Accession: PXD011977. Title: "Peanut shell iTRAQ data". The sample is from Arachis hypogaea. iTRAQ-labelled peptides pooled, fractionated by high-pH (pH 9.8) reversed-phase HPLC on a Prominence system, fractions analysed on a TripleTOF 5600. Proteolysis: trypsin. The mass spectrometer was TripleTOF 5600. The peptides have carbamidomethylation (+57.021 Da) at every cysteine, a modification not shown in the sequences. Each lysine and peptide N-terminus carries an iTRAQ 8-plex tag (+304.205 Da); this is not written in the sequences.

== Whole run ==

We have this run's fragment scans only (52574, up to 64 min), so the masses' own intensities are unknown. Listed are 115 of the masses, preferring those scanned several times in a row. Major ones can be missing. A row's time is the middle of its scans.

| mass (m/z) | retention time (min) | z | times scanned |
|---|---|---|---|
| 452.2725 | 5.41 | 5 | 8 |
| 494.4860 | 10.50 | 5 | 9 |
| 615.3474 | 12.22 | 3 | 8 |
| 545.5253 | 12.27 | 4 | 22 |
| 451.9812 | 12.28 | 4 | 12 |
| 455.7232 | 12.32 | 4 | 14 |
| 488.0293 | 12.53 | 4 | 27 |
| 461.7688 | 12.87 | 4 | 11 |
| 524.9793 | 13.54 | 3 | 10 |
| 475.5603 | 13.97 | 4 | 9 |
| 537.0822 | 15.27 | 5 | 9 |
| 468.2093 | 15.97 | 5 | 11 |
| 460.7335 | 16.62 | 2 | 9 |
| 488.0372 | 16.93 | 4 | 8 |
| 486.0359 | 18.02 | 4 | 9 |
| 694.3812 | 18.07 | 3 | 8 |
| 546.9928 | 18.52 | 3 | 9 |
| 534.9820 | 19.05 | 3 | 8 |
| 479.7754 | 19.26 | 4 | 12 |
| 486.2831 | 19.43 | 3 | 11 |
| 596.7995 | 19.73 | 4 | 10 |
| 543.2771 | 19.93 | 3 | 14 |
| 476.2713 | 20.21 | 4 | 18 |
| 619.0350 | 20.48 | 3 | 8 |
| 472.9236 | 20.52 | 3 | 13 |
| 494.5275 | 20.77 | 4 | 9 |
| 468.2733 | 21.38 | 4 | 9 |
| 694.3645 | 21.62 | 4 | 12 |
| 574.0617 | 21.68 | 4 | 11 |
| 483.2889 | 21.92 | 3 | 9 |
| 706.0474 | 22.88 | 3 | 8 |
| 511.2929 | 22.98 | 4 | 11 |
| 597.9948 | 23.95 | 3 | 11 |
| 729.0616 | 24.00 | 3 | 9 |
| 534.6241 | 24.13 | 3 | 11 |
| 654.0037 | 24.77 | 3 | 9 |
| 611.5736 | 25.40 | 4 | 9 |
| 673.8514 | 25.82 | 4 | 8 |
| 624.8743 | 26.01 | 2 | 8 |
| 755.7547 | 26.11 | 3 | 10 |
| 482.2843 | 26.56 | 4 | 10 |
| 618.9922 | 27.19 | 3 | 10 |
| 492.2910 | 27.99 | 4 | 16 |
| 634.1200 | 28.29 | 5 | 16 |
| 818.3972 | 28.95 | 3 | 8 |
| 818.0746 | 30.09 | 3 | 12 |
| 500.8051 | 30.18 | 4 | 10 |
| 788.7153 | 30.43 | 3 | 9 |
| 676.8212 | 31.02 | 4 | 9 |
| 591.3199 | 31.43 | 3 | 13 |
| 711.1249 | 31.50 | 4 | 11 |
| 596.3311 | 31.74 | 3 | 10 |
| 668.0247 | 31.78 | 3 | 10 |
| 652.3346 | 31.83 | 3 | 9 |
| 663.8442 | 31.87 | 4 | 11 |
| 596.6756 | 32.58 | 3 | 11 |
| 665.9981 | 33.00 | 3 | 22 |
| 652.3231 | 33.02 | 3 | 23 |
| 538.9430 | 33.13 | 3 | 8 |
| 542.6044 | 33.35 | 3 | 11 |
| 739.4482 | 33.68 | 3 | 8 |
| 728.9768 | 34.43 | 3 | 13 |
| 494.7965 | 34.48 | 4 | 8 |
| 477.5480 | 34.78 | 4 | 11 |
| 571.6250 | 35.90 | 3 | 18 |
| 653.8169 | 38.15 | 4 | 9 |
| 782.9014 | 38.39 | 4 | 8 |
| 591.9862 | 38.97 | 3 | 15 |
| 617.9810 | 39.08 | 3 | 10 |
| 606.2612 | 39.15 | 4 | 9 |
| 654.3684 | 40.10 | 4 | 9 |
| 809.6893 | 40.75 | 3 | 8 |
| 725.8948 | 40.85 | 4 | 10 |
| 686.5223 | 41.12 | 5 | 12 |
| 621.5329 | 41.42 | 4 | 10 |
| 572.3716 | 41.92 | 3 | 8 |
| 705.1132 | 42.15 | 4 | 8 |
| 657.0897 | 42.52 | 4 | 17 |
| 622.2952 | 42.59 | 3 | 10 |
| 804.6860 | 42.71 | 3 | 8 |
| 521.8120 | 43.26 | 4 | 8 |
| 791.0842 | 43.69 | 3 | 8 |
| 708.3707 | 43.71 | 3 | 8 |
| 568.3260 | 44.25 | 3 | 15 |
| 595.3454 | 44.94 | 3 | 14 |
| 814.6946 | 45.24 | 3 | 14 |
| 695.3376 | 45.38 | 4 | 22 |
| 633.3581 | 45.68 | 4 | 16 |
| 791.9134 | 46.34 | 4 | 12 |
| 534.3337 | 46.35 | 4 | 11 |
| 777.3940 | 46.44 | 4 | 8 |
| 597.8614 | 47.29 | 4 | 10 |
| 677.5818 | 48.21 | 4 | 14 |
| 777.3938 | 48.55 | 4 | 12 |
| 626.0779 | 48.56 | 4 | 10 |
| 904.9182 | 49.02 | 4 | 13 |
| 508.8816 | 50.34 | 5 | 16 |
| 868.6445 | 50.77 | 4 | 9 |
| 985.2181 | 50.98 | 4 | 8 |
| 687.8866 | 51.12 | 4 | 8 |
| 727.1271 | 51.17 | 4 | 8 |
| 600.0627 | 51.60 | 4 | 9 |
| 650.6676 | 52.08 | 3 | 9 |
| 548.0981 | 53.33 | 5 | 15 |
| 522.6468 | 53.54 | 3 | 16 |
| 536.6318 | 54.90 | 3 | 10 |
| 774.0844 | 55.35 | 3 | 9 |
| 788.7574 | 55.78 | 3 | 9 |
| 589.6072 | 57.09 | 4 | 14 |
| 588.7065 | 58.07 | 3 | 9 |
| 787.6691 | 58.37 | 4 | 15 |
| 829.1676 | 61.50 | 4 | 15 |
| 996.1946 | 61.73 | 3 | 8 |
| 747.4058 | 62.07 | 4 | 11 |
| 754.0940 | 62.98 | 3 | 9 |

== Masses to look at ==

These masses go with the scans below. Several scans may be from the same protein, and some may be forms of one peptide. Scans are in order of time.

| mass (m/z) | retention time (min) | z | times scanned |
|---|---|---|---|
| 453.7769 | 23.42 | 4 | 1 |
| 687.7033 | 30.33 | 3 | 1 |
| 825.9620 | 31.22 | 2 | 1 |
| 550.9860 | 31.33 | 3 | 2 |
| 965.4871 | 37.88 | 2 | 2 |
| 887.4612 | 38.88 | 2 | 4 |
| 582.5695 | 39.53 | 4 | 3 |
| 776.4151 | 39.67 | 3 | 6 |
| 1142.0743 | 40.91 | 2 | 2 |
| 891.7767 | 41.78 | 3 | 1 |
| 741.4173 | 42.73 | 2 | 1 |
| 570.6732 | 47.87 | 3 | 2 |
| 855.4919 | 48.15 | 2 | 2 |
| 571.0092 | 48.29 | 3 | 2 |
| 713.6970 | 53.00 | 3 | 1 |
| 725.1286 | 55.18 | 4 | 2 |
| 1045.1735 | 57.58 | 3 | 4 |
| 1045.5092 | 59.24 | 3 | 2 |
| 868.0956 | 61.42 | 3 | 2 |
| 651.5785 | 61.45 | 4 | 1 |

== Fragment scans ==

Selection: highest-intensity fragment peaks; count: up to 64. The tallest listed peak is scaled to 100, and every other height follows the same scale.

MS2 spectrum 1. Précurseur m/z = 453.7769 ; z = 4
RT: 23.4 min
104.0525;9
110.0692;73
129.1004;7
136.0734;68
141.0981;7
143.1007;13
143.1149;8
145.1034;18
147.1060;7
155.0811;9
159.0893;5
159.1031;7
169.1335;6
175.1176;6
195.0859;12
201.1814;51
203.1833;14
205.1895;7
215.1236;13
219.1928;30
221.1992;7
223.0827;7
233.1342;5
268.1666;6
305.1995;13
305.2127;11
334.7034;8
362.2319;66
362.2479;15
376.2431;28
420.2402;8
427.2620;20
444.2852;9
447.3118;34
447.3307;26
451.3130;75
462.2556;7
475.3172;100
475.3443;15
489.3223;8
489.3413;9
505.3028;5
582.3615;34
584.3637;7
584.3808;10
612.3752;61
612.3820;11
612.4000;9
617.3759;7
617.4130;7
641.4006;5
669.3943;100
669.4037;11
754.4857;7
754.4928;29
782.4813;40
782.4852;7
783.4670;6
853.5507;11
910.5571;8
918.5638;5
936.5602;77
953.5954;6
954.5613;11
What it could be:
- GIHGLATYIMK (high, 99%)
Interpreted peaks: b4 at 669.3943 | b2 at 475.3172 | b7-H2O at 936.5602 | y1 at 451.3130 | imm(H) at 110.0692 | imm(Y) at 136.0734 | b1 at 362.2319 | b3 at 612.3752 | b5 at 782.4813 | y2 at 582.3615 | b6++ at 427.2620 | internal HG at 195.0859 | intact tag at 305.2127 | b7 at 954.5613 | a3 at 584.3808 | imm(M) at 104.0525 | a5 at 754.4857 | a4 at 641.4006

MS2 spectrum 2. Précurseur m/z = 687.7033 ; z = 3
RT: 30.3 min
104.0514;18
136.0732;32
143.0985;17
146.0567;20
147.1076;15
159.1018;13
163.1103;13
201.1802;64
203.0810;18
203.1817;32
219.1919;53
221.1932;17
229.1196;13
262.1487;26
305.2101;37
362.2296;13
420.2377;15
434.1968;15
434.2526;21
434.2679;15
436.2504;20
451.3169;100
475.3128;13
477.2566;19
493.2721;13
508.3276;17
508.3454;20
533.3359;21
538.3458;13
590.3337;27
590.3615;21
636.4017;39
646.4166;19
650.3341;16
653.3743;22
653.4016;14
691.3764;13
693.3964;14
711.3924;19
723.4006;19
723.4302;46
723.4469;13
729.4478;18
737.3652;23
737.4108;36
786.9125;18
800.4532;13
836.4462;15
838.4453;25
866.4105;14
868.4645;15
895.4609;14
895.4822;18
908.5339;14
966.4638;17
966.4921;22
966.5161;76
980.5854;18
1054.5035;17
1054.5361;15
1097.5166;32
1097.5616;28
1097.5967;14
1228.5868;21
What it could be:
- FTGTIVGIEDADSK (low, 45%)
- DGLFMADVNTQLK isolated at M+1 (very low, 30%)
More than one peptide fits the precursor and some of the fragments.
Interpreted peaks (top candidate): y1 at 451.3169 | intact tag at 305.2101 | y3 at 653.3743 | b4 at 711.3924 | b7 at 980.5854 | b4-H2O at 693.3964 | y2 at 538.3458

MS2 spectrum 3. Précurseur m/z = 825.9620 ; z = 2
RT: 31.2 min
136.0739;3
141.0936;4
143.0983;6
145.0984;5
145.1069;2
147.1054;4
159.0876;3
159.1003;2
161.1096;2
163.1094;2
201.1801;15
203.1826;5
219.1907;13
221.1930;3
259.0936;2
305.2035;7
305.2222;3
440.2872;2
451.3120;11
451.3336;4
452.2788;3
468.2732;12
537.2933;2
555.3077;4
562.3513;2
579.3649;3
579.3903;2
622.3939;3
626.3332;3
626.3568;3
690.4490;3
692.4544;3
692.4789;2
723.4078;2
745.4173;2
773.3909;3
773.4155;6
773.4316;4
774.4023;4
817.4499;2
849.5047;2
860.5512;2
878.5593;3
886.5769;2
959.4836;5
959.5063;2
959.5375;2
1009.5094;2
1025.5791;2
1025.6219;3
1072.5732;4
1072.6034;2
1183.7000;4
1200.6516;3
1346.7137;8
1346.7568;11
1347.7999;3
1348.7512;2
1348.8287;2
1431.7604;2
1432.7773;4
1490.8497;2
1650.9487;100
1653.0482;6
What it could be:
- YSAFWLQK (high, 99%)
Interpreted peaks: p at 1650.9487 | b1 at 468.2732 | y1 at 451.3120 | b4 at 773.4155 | b5 at 959.4836 | y7 at 1183.7000 | b6 at 1072.5732 | b2 at 555.3077 | b3 at 626.3568 | y3 at 692.4544 | imm(Y) at 136.0739 | y5 at 1025.6219 | b7 at 1200.6516 | a4 at 745.4173 | b2-H2O at 537.2933 | y2-NH3 at 562.3513 | a1 at 440.2872 | p-NH3++ at 817.4499

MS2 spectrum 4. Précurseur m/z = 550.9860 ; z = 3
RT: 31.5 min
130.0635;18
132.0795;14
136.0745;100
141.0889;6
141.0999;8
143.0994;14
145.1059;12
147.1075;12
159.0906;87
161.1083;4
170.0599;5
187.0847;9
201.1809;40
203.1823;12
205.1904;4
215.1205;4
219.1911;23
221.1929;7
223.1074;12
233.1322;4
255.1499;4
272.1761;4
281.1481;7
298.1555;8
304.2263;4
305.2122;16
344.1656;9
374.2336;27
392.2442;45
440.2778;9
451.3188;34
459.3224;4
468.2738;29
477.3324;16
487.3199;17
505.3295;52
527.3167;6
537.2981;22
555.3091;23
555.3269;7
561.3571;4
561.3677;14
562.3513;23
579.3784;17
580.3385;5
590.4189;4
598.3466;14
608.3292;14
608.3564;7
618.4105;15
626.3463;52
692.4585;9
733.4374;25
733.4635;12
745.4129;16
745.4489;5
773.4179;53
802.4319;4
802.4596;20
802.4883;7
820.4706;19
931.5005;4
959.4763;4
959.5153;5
The same neutral mass as scan 3, in a different charge state and at about the same time. The peaks in common include scan 3's b1, b2, b3, b4, y1 and y3.
What it could be:
- YSAFWLQK (high, 99%)
Interpreted peaks: imm(Y) at 136.0745 | imm(W) at 159.0906 | b4 at 773.4179 | b3 at 626.3463 | y1 at 451.3188 | b1 at 468.2738 | y2-NH3 at 562.3513 | b2 at 555.3091 | b2-H2O at 537.2981 | y2 at 579.3784 | intact tag at 305.2122 | b3-H2O at 608.3292 | y2-H2O at 561.3677 | a3 at 598.3466 | y3 at 692.4585 | a1 at 440.2778 | a2 at 527.3167

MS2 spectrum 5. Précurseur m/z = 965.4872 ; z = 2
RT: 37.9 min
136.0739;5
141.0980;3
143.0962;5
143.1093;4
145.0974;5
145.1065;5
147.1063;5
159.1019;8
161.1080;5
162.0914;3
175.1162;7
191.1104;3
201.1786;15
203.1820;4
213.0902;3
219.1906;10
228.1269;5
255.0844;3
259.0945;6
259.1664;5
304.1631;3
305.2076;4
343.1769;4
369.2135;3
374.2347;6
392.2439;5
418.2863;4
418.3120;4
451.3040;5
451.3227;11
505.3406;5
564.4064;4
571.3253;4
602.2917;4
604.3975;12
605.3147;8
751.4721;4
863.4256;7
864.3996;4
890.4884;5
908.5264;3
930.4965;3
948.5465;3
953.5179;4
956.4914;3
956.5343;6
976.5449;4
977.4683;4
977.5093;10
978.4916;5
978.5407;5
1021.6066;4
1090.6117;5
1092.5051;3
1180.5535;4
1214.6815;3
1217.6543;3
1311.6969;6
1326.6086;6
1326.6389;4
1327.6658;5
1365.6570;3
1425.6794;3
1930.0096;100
What it could be:
- SLVFSDSPMVSVMAR (fairly high, 90%)
Interpreted peaks: p at 1930.0096 | b3 at 604.3975 | y9 at 977.5093 | y1 at 175.1162 | y12 at 1326.6086 | b1 at 392.2439 | b4 at 751.4721 | b6 at 953.5179 | y13 at 1425.6794 | y10 at 1092.5051 | p-H2O++ at 956.4914

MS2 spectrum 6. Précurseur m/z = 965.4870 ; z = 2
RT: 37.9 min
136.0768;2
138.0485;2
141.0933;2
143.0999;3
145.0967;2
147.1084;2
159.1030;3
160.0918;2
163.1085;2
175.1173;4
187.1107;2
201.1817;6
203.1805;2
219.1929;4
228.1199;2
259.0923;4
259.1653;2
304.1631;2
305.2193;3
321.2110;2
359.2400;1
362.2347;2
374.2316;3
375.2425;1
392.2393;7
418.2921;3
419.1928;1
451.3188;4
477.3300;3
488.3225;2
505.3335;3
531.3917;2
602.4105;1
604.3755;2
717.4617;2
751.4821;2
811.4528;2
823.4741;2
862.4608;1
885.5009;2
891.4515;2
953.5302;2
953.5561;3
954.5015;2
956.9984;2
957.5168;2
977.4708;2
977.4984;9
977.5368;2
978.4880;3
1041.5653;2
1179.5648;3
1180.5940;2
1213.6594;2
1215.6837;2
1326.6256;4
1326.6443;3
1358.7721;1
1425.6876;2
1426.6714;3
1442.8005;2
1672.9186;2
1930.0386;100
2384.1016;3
Same precursor as scan 5 and at about the same time. The peaks in common include that scan's b1, b4, b6, y1, y9, y12 and y13.
What it could be:
- SLVFSDSPMVSVMAR (fairly high, 90%)
Interpreted peaks: y9 at 977.4984 | b1 at 392.2393 | y12 at 1326.6256 | y1 at 175.1173 | y11 at 1179.5648 | b2 at 505.3335 | a2 at 477.3300 | b4 at 751.4821 | b6 at 953.5302 | p-NH3++ at 956.9984 | y13 at 1425.6876

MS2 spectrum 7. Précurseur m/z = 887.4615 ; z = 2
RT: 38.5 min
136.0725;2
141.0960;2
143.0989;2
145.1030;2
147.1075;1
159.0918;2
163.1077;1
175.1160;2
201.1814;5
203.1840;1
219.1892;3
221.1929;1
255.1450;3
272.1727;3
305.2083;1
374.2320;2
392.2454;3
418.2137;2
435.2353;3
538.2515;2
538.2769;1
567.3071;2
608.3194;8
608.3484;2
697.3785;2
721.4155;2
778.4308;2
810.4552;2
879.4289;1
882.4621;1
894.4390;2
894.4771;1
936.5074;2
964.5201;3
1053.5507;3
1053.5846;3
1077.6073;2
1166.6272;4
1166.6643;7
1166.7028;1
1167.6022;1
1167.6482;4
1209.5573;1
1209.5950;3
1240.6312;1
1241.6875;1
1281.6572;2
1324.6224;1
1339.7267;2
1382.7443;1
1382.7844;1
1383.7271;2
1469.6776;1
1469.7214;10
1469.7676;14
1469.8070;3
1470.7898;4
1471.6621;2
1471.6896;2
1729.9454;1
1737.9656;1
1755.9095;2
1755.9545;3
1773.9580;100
What it could be:
- STDLGWLYVYPR (high, 99%)
Interpreted peaks: p at 1773.9580 | b3 at 608.3194 | y9 at 1166.6272 | y2 at 272.1727 | y2-NH3 at 255.1450 | b1 at 392.2454 | y3 at 435.2353 | y8 at 1053.5507 | b6 at 964.5201 | y1 at 175.1160 | b5 at 778.4308 | y5 at 697.3785 | b7 at 1077.6073 | y10 at 1281.6572 | y6 at 810.4552 | imm(W) at 159.0918 | b4 at 721.4155 | y3-NH3 at 418.2137 | a6 at 936.5074 | b9 at 1339.7267 | b8 at 1240.6312

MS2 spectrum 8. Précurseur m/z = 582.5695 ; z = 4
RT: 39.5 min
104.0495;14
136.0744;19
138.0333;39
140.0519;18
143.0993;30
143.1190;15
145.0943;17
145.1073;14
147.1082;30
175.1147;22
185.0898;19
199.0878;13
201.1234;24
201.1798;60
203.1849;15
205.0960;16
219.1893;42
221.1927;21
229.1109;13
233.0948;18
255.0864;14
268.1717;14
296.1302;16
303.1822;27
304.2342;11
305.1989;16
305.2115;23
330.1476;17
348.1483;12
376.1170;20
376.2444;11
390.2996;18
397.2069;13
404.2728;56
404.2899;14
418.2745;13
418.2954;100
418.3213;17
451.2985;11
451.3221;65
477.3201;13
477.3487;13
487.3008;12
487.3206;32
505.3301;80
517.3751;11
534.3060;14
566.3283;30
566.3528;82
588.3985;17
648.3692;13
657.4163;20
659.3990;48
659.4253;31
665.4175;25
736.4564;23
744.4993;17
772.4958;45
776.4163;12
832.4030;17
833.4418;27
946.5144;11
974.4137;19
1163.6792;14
What it could be:
- LSPGLETTMEDLAVDK (high, 99%)
Interpreted peaks: b1 at 418.2954 | y2 at 566.3528 | b2 at 505.3301 | y1 at 451.3221 | b4 at 659.3990 | b5 at 772.4958 | b2-H2O at 487.3206 | y3 at 665.4175 | y4 at 736.4564 | internal MED at 376.1170 | a1 at 390.2996 | a5 at 744.4993

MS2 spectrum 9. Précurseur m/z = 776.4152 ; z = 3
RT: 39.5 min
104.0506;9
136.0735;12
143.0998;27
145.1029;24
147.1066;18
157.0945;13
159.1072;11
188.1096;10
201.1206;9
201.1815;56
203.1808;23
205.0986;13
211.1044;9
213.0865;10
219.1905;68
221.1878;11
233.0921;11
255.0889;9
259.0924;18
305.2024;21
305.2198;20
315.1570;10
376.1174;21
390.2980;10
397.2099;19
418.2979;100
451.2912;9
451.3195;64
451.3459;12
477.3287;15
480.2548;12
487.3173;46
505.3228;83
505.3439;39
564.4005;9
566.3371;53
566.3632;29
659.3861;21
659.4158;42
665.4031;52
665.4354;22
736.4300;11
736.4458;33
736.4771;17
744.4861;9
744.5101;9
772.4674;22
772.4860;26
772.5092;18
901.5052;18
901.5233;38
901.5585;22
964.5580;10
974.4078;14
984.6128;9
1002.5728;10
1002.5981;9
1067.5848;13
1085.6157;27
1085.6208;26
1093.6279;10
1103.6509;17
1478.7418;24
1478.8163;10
Same neutral mass as scan 8, at another charge and at about the same time. Recurring here: scan 8's b1, b2, b5, y1, y3 and y4.
What it could be:
- LSPGLETTMEDLAVDK (high, 99%)
Interpreted peaks: b1 at 418.2979 | b2 at 505.3228 | y1 at 451.3195 | y2 at 566.3371 | y3 at 665.4031 | b2-H2O at 487.3173 | b4 at 659.4158 | b6 at 901.5233 | y4 at 736.4458 | b8-H2O at 1085.6157 | b5 at 772.4860 | b11 at 1478.7418 | internal MED at 376.1174 | internal PGLE at 397.2099 | a2 at 477.3287 | internal TM-CO at 205.0986 | internal TM at 233.0921 | b7 at 1002.5728 | y6 at 964.5580 | a1 at 390.2980 | a5 at 744.4861 | imm(M) at 104.0506

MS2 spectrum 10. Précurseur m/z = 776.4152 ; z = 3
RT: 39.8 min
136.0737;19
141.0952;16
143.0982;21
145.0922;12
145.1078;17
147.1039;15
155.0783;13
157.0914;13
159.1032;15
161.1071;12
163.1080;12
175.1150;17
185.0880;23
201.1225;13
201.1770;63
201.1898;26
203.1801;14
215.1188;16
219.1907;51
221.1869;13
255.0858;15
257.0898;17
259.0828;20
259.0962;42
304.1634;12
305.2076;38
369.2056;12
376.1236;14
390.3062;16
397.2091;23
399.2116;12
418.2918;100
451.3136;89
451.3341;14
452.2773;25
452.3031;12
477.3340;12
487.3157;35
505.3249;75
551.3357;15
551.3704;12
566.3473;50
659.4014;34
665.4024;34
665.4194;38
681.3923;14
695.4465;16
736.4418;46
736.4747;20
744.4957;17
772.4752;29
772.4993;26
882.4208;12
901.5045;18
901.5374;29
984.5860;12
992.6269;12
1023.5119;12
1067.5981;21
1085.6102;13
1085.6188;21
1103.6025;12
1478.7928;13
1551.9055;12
Same precursor as scan 9 and at about the same time. The peaks in common include scan 9's b2, b4, b5, b6, y1, y2, y3 and y4.
What it could be:
- LSPGLETTMEDLAVDK (high, 99%)
Interpreted peaks: b1 at 418.2918 | y1 at 451.3136 | b2 at 505.3249 | y2 at 566.3473 | y4 at 736.4418 | y3 at 665.4194 | intact tag at 305.2076 | b2-H2O at 487.3157 | b4 at 659.4014 | b6 at 901.5374 | b5 at 772.4752 | a1 at 390.3062 | b8-H2O at 1085.6102 | b8 at 1103.6025 | a2 at 477.3340 | b7-H2O at 984.5860

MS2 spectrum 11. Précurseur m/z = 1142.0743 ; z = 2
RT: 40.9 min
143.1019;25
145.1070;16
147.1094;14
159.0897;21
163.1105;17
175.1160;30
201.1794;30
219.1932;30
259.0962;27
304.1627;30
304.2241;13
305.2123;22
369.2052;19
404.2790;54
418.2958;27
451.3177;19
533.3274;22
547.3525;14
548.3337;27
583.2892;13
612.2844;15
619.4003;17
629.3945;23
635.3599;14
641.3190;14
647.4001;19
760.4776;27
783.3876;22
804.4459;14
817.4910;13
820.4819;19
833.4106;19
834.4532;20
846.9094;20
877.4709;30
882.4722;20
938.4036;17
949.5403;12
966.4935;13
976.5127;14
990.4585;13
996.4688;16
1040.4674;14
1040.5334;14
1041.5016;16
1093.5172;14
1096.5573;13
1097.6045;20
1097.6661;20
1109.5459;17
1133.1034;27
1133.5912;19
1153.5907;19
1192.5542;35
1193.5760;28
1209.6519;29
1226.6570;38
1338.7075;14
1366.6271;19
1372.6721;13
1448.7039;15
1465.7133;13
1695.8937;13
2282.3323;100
What it could be: not identified

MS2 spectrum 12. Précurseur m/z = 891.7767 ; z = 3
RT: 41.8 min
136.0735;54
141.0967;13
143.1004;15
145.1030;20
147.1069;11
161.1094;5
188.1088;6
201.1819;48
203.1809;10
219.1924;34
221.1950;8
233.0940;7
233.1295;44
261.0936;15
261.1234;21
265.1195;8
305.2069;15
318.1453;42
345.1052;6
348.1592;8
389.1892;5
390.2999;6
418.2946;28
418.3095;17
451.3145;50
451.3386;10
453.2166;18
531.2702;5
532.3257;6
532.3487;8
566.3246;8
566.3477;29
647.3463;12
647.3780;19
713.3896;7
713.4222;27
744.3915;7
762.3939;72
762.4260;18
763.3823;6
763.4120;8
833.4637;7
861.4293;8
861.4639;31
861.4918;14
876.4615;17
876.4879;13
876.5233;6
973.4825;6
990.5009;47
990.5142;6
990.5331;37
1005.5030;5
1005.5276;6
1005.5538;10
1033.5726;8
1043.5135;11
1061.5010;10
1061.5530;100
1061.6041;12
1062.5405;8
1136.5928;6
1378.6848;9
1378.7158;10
What it could be:
- INN[Deamidated]DVEAPYSYMEYLDK (fairly high, 85%)
- IN[Deamidated]NDVEAPYSYMEYLDK (very low, 10%)
These differ only in where the modification sits.
Interpreted peaks (top candidate): b7 at 1061.5530 | b4 at 762.3939 | imm(Y) at 136.0735 | y1 at 451.3145 | b6 at 990.5009 | internal PY-CO at 233.1295 | b5 at 861.4639 | y2 at 566.3477 | b1 at 418.2946 | internal PY at 261.1234 | b3 at 647.3780 | b7-H2O at 1043.5135 | b2 at 532.3487 | internal PYS at 348.1592 | b4-H2O at 744.3915 | a5 at 833.4637 | internal NN[Deamidated]D at 345.1052 | a1 at 390.2999 | b6-NH3 at 973.4825

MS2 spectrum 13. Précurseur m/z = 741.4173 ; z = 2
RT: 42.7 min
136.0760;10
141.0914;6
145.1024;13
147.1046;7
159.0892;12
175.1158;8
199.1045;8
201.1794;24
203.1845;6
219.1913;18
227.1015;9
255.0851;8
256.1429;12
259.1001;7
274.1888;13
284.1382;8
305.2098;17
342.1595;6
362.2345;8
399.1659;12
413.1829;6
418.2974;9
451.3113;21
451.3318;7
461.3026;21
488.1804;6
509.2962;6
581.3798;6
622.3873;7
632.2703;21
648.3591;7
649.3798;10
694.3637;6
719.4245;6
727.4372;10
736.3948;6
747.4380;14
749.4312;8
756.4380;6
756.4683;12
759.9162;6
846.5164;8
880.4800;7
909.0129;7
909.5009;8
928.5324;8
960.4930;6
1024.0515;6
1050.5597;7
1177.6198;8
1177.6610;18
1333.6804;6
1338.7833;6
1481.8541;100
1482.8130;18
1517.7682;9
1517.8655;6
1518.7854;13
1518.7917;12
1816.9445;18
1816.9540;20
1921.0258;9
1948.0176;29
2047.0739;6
What it could be:
- GFITWVAEVR (medium, 75%)
Interpreted peaks: intact tag at 305.2098 | y2 at 274.1888 | imm(W) at 159.0892 | y1 at 175.1158 | b5 at 909.5009 | b1 at 362.2345 | b3 at 622.3873 | b2 at 509.2962

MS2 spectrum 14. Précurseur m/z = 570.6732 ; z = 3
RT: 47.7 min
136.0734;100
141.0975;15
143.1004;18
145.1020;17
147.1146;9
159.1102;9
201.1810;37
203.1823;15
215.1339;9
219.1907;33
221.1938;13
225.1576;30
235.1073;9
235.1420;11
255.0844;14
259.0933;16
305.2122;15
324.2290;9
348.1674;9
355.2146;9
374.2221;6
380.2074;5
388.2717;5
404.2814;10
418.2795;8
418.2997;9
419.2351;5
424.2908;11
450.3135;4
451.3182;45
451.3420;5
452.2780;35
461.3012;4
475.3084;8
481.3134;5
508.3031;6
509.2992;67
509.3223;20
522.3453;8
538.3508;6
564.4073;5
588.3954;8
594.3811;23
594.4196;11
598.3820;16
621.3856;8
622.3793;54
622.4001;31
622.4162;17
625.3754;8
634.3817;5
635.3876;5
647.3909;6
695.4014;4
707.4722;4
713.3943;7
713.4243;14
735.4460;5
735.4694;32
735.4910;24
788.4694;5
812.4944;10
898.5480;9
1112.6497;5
What it could be:
- FGLIYVDFK (high, 99%)
Interpreted peaks: imm(Y) at 136.0734 | b2 at 509.2992 | b3 at 622.3793 | y1 at 451.3182 | b1 at 452.2780 | b4 at 735.4694 | a3 at 594.3811 | y2 at 598.3820 | intact tag at 305.2122 | y3 at 713.4243 | a1 at 424.2908 | y4 at 812.4944 | b5 at 898.5480 | a2 at 481.3134 | b7 at 1112.6497 | y3-H2O at 695.4014 | a4 at 707.4722

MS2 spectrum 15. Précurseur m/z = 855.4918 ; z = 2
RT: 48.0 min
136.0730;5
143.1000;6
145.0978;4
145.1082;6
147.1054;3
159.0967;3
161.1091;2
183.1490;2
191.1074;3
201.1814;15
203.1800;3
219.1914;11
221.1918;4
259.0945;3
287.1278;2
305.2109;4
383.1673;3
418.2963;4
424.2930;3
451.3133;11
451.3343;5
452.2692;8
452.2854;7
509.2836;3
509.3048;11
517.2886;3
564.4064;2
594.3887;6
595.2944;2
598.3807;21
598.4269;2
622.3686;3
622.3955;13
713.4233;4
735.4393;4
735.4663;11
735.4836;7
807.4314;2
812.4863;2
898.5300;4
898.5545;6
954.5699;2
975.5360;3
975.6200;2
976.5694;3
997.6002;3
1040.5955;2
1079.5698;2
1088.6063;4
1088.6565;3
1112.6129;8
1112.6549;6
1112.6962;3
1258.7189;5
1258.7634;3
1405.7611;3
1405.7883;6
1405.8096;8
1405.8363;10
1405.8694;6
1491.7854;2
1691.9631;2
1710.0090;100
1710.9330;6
The same neutral mass as scan 14, in a different charge state and at about the same time. The peaks in common include that scan's b1, b2, b4, b5, y1, y2, y3 and y4.
What it could be:
- FGLIYVDFK (high, 99%)
Interpreted peaks: p at 1710.0090 | y2 at 598.3807 | b3 at 622.3955 | b4 at 735.4663 | y1 at 451.3133 | b2 at 509.3048 | b7 at 1112.6129 | b1 at 452.2854 | a3 at 594.3887 | imm(Y) at 136.0730 | y8 at 1258.7189 | intact tag at 305.2109 | b5 at 898.5300 | y3 at 713.4233 | b6 at 997.6002 | y5 at 975.5360 | a1 at 424.2930 | y4 at 812.4863

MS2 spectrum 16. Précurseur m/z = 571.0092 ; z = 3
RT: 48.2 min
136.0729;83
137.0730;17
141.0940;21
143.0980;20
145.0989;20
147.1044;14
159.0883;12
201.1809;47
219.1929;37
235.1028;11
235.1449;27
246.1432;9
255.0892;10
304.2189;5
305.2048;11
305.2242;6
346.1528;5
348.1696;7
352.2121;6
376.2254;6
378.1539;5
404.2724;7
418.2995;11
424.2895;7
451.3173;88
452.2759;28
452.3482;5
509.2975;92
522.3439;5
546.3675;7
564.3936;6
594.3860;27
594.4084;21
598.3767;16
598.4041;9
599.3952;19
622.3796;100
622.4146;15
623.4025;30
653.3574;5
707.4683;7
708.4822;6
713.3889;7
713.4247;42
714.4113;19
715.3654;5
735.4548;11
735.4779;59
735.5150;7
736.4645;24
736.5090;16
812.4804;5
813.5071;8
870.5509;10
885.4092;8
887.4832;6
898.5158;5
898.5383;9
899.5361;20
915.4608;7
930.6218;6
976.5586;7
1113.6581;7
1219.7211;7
What it could be:
- FGLIYVDFK isolated at M+1 (high, 99%)
Interpreted peaks: b3 at 622.3796 | b2 at 509.2975 | y1 at 451.3173 | imm(Y) at 136.0729 | b4 at 735.4779 | y3 at 713.4247 | b1 at 452.2759 | a3 at 594.3860 | b5 iso1 at 899.5361 | y2 at 598.3767 | b5 at 898.5383 | a1 at 424.2895 | internal IYV at 376.2254 | y4 at 812.4804

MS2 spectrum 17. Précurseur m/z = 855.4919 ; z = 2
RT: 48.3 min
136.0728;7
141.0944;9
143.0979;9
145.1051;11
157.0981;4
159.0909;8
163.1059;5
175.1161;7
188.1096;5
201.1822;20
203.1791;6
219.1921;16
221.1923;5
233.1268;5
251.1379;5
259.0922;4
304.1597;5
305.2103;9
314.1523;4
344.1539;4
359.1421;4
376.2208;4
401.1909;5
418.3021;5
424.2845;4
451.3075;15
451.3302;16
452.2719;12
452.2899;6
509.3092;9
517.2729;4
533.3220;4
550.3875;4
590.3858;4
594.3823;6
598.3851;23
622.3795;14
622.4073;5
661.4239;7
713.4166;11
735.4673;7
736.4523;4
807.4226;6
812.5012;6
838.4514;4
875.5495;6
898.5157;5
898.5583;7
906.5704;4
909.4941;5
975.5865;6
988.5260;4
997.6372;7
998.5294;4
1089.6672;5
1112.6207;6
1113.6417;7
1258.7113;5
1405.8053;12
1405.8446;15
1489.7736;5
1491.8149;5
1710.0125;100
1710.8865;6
The same precursor as scan 15 and at about the same time. The peaks in common include that scan's b1, b2, b4, b7, y2, y3 and y8.
What it could be:
- FGLIYVDFK (high, 99%)
Interpreted peaks: p at 1710.0125 | y2 at 598.3851 | b3 at 622.3795 | y3 at 713.4166 | intact tag at 305.2103 | b2 at 509.3092 | b4 at 735.4673 | imm(Y) at 136.0728 | b7 at 1112.6207 | b1 at 452.2899 | a3 at 594.3823 | y8 at 1258.7113 | a1 at 424.2845

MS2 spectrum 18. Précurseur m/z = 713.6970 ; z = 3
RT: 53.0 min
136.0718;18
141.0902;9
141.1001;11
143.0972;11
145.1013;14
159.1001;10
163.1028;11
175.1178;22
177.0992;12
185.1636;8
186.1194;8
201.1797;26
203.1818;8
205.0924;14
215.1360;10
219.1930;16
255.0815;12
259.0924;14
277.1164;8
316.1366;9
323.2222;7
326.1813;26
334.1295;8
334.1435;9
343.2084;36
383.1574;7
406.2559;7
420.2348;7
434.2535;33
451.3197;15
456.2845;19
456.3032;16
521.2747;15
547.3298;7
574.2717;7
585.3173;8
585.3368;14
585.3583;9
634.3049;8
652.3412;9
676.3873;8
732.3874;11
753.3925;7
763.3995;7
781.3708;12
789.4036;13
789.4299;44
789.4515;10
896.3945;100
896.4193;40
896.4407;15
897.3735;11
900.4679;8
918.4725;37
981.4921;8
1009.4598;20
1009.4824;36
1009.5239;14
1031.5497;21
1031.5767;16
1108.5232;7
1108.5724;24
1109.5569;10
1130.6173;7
What it could be:
- ESMEDIVLEGFEIPAR (high, 99%)
Interpreted peaks: b5 at 896.3945 | y7 at 789.4299 | y8 at 918.4725 | y3 at 343.2084 | b6 at 1009.4824 | b1 at 434.2535 | y3-NH3 at 326.1813 | y1 at 175.1178 | y9 at 1031.5497 | y4 at 456.2845 | y5 at 585.3368 | b4 at 781.3708 | internal FE at 277.1164 | y8-H2O at 900.4679 | b3-H2O at 634.3049 | a1 at 406.2559 | y10 at 1130.6173

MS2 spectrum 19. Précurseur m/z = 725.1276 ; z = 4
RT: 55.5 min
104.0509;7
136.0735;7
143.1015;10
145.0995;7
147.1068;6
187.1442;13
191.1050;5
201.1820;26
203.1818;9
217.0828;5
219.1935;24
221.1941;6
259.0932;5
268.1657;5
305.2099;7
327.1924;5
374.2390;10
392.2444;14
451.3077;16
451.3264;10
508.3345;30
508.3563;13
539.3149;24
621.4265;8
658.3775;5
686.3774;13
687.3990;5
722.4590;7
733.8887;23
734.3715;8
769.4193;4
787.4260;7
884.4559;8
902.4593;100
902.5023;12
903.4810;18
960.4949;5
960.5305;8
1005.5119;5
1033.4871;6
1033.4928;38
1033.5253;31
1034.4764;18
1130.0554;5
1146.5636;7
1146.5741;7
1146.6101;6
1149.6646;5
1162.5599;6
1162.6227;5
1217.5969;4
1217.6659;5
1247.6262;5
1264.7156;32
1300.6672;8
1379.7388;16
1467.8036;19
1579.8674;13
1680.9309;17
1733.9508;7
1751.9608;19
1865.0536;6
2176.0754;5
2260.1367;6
What it could be:
- SFFTDMLATLSN[Deamidated]DRN[Deamidated]GVTLGK (fairly high, 95%)
Interpreted peaks: b5 at 902.4593 | b6 at 1033.4928 | y9 at 1264.7156 | y2 at 508.3345 | b2 at 539.3149 | y11++ at 733.8887 | y14 at 1751.9608 | y13 at 1680.9309 | y10 at 1379.7388 | b1 at 392.2444 | y12 at 1579.8674 | b3 at 686.3774 | y1 at 451.3264 | b9-H2O at 1300.6672 | y3 at 621.4265 | b5-H2O at 884.4559 | y4 at 722.4590 | b7 at 1146.5741 | y14-H2O at 1733.9508 | imm(M) at 104.0509 | intact tag at 305.2099 | b4 at 787.4260 | y15 at 1865.0536 | b17 at 2176.0754 | b18-H2O++ at 1130.0554 | a3 at 658.3775 | internal TD at 217.0828 | b8 at 1217.5969 | b4-H2O at 769.4193

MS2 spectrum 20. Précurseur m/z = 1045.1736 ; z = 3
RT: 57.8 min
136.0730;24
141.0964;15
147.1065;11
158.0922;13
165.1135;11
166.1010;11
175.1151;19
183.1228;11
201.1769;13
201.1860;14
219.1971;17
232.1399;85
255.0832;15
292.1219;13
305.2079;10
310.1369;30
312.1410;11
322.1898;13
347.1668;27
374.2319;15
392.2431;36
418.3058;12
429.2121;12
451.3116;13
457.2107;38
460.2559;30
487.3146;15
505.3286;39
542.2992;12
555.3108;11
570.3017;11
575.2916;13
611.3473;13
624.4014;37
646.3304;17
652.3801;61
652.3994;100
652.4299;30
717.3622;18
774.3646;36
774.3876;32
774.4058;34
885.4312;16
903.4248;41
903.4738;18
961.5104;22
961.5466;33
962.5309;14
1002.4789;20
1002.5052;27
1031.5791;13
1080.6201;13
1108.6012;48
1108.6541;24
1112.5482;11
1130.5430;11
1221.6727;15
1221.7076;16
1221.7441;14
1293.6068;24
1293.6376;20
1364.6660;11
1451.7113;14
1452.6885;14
What it could be:
- SLFPPDFLFGVGTSAYQVEGAADIDGR (high, 99%)
Interpreted peaks: b3 at 652.3994 | y2 at 232.1399 | b7 at 1108.6012 | y9 at 903.4248 | b2 at 505.3286 | internal FPPD at 457.2107 | a3 at 624.4014 | b1 at 392.2431 | y8 at 774.3646 | b6 at 961.5466 | internal PPD at 310.1369 | y4 at 460.2559 | y3 at 347.1668 | imm(Y) at 136.0730 | y12 at 1293.6068 | y10 at 1002.4789 | y7 at 717.3622 | b2-H2O at 487.3146 | b8 at 1221.6727 | y1-NH3 at 158.0922 | y11 at 1130.5430 | y13 at 1364.6660 | y11-H2O at 1112.5482

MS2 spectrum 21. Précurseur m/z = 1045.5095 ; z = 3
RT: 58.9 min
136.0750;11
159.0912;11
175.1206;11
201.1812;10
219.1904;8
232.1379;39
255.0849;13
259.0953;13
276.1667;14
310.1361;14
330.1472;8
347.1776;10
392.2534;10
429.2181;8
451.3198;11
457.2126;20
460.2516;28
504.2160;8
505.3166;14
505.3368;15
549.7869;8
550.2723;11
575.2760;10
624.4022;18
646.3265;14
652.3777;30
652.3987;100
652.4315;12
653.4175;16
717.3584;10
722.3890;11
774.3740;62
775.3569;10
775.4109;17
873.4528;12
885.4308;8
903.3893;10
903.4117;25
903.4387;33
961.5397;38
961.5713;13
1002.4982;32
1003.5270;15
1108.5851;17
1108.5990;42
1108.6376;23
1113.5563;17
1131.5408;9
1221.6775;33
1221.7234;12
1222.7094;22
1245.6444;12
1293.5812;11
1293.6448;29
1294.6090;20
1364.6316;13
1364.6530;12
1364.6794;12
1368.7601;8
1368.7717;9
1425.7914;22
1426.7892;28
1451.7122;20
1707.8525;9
What it could be:
- SLFPPDFLFGVGTSAYQ[Deamidated]VEGAADIDGR (low, 40%)
Interpreted peaks: b3 at 652.3987 | y8 at 774.3740 | b7 at 1108.5990 | y2 at 232.1379 | b6 at 961.5397 | b8 at 1221.6775 | y10 at 1002.4982 | y4 at 460.2516 | b10 iso1 at 1426.7892 | y9 at 903.4117 | b10 at 1425.7914 | internal FPPD at 457.2126 | y12 at 1294.6090 | a3 at 624.4022 | b2 at 505.3368 | y6 at 646.3265 | imm(Y) at 136.0750 | y1 at 175.1206 | b1 at 392.2534 | y5 at 575.2760 | y7 at 717.3584 | y11 at 1131.5408 | b9 at 1368.7601 | y3-NH3 at 330.1472

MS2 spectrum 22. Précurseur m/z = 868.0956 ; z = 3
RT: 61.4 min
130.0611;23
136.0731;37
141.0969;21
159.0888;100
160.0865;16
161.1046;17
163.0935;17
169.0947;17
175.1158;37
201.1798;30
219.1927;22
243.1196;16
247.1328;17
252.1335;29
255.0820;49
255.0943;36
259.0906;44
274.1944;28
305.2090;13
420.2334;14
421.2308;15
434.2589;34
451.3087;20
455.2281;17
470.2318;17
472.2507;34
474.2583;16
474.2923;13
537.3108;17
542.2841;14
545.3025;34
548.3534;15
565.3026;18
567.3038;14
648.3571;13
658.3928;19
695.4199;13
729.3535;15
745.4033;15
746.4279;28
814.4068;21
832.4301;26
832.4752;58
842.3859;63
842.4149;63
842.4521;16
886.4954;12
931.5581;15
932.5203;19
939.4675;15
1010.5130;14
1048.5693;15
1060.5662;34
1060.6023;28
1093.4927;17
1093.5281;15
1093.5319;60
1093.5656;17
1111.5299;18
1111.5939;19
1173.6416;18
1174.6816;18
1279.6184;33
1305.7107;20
What it could be:
- EMYNPATWMLEVSSIAAEVR isolated at M+1 (high, 99%)
Interpreted peaks: imm(W) at 159.0888 | b4 at 842.4149 | imm(Y) at 136.0731 | y1 at 175.1158 | b1 at 434.2589 | y5 at 545.3025 | y10 at 1060.5662 | b8-H2O at 1279.6184 | a4 at 814.4068 | y6 at 658.3928 | b2 at 565.3026 | b7 at 1111.5299 | y11 at 1173.6416 | a2 at 537.3108 | y4 at 474.2583 | b7-H2O at 1093.5281 | b5 at 939.4675 | y18-NH3++ at 1010.5130

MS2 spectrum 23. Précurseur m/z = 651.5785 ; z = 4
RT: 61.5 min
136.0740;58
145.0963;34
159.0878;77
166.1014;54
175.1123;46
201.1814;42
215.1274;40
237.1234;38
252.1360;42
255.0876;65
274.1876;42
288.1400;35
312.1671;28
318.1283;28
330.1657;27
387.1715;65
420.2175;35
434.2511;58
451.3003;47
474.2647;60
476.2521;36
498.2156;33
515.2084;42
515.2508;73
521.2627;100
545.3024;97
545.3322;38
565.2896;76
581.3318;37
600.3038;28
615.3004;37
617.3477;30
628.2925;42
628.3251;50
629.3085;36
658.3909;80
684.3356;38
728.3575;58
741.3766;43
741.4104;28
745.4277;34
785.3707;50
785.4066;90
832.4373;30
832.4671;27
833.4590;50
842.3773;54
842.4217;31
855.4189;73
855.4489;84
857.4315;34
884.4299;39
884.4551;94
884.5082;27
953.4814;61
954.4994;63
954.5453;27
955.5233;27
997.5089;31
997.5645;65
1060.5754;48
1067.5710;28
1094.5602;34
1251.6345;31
What it could be:
- EMYNPATWMLEVSSIAAEVR isolated at M+2 (fairly high, 90%)
- EMYN[Deamidated]PATWMLEVSSIAAEVR isolated at M+1 (very low, 5%)
Either deamidation, or the instrument picked a heavier isotope.
Interpreted peaks (top candidate): y5 at 545.3024 | y6 at 658.3909 | b2 at 565.2896 | y4 at 474.2647 | imm(Y) at 136.0740 | b1 at 434.2511 | b3 at 728.3575 | y10 at 1060.5754 | y2 at 274.1876 | y7 at 745.4277 | y8 at 832.4671

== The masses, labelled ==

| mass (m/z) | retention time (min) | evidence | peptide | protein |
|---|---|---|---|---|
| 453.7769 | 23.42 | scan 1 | GIHGLATYIMK | Beta-glucosidase (A0A444Y206) |
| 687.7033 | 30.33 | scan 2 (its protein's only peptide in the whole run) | FTGTIVGIEDADSK (only a guess) | Auxin response factor (A0A445C1V1), if the peptide is right (rests on one peptide) |
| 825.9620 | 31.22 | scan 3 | YSAFWLQK | Beta-glucosidase (A0A444Y206) |
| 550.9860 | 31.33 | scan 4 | YSAFWLQK | Beta-glucosidase (A0A444Y206) |
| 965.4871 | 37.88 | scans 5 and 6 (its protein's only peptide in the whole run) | SLVFSDSPMVSVMAR | Calcineurin-like phosphoesterase domain-containing protein (A0A444ZQY6) (rests on one peptide) |
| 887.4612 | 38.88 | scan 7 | STDLGWLYVYPR | Beta-glucosidase (A0A444Y206) |
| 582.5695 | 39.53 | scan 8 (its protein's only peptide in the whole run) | LSPGLETTMEDLAVDK | galactinol--sucrose galactosyltransferase (A0A445D3G5) (rests on one peptide) |
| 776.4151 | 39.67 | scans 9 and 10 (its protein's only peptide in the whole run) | LSPGLETTMEDLAVDK | galactinol--sucrose galactosyltransferase (A0A445D3G5) (rests on one peptide) |
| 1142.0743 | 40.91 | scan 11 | no label | - |
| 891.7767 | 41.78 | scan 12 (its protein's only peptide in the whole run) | INN[Deamidated]DVEAPYSYMEYLDK (site uncertain) | Bet v I/Major latex protein domain-containing protein (A0A445BZV0) (rests on one peptide) |
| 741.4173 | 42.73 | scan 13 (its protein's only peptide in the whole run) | GFITWVAEVR (uncertain) | glutathione gamma-glutamylcysteinyltransferase (A0A445CPU2), if the peptide is right (rests on one peptide) |
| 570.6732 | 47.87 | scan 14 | FGLIYVDFK | Beta-glucosidase (A0A444Y206) |
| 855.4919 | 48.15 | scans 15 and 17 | FGLIYVDFK | Beta-glucosidase (A0A444Y206) |
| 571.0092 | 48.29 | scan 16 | FGLIYVDFK isolated at M+1 | Beta-glucosidase (A0A444Y206) |
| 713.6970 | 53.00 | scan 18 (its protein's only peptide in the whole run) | ESMEDIVLEGFEIPAR | Uncharacterized protein (A0A445DWN4) (rests on one peptide) |
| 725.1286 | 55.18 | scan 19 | SFFTDMLATLSN[Deamidated]DRN[Deamidated]GVTLGK | Beta-glucosidase (A0A444Y206) |
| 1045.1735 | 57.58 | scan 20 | SLFPPDFLFGVGTSAYQVEGAADIDGR | Beta-glucosidase (A0A444Y206) |
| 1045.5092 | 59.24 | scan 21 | SLFPPDFLFGVGTSAYQ[Deamidated]VEGAADIDGR (only a guess) | Beta-glucosidase (A0A444Y206), if the peptide is right |
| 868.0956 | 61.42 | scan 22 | EMYNPATWMLEVSSIAAEVR isolated at M+1 | ABC transporter G family member (A0A444Y907) |
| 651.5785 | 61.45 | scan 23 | EMYNPATWMLEVSSIAAEVR isolated at M+2 | ABC transporter G family member (A0A444Y907) |

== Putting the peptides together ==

- Scans 1, 3, 4, 7, 14, 15, 16, 17, 19 and 20: 6 peptides of Beta-glucosidase (Ahy_B08g091286, A0A444Y206). These scans cover residues 53-79, 374-417, 493-501 and 510-517 of its 521 residues. Scan 21 may belong here too.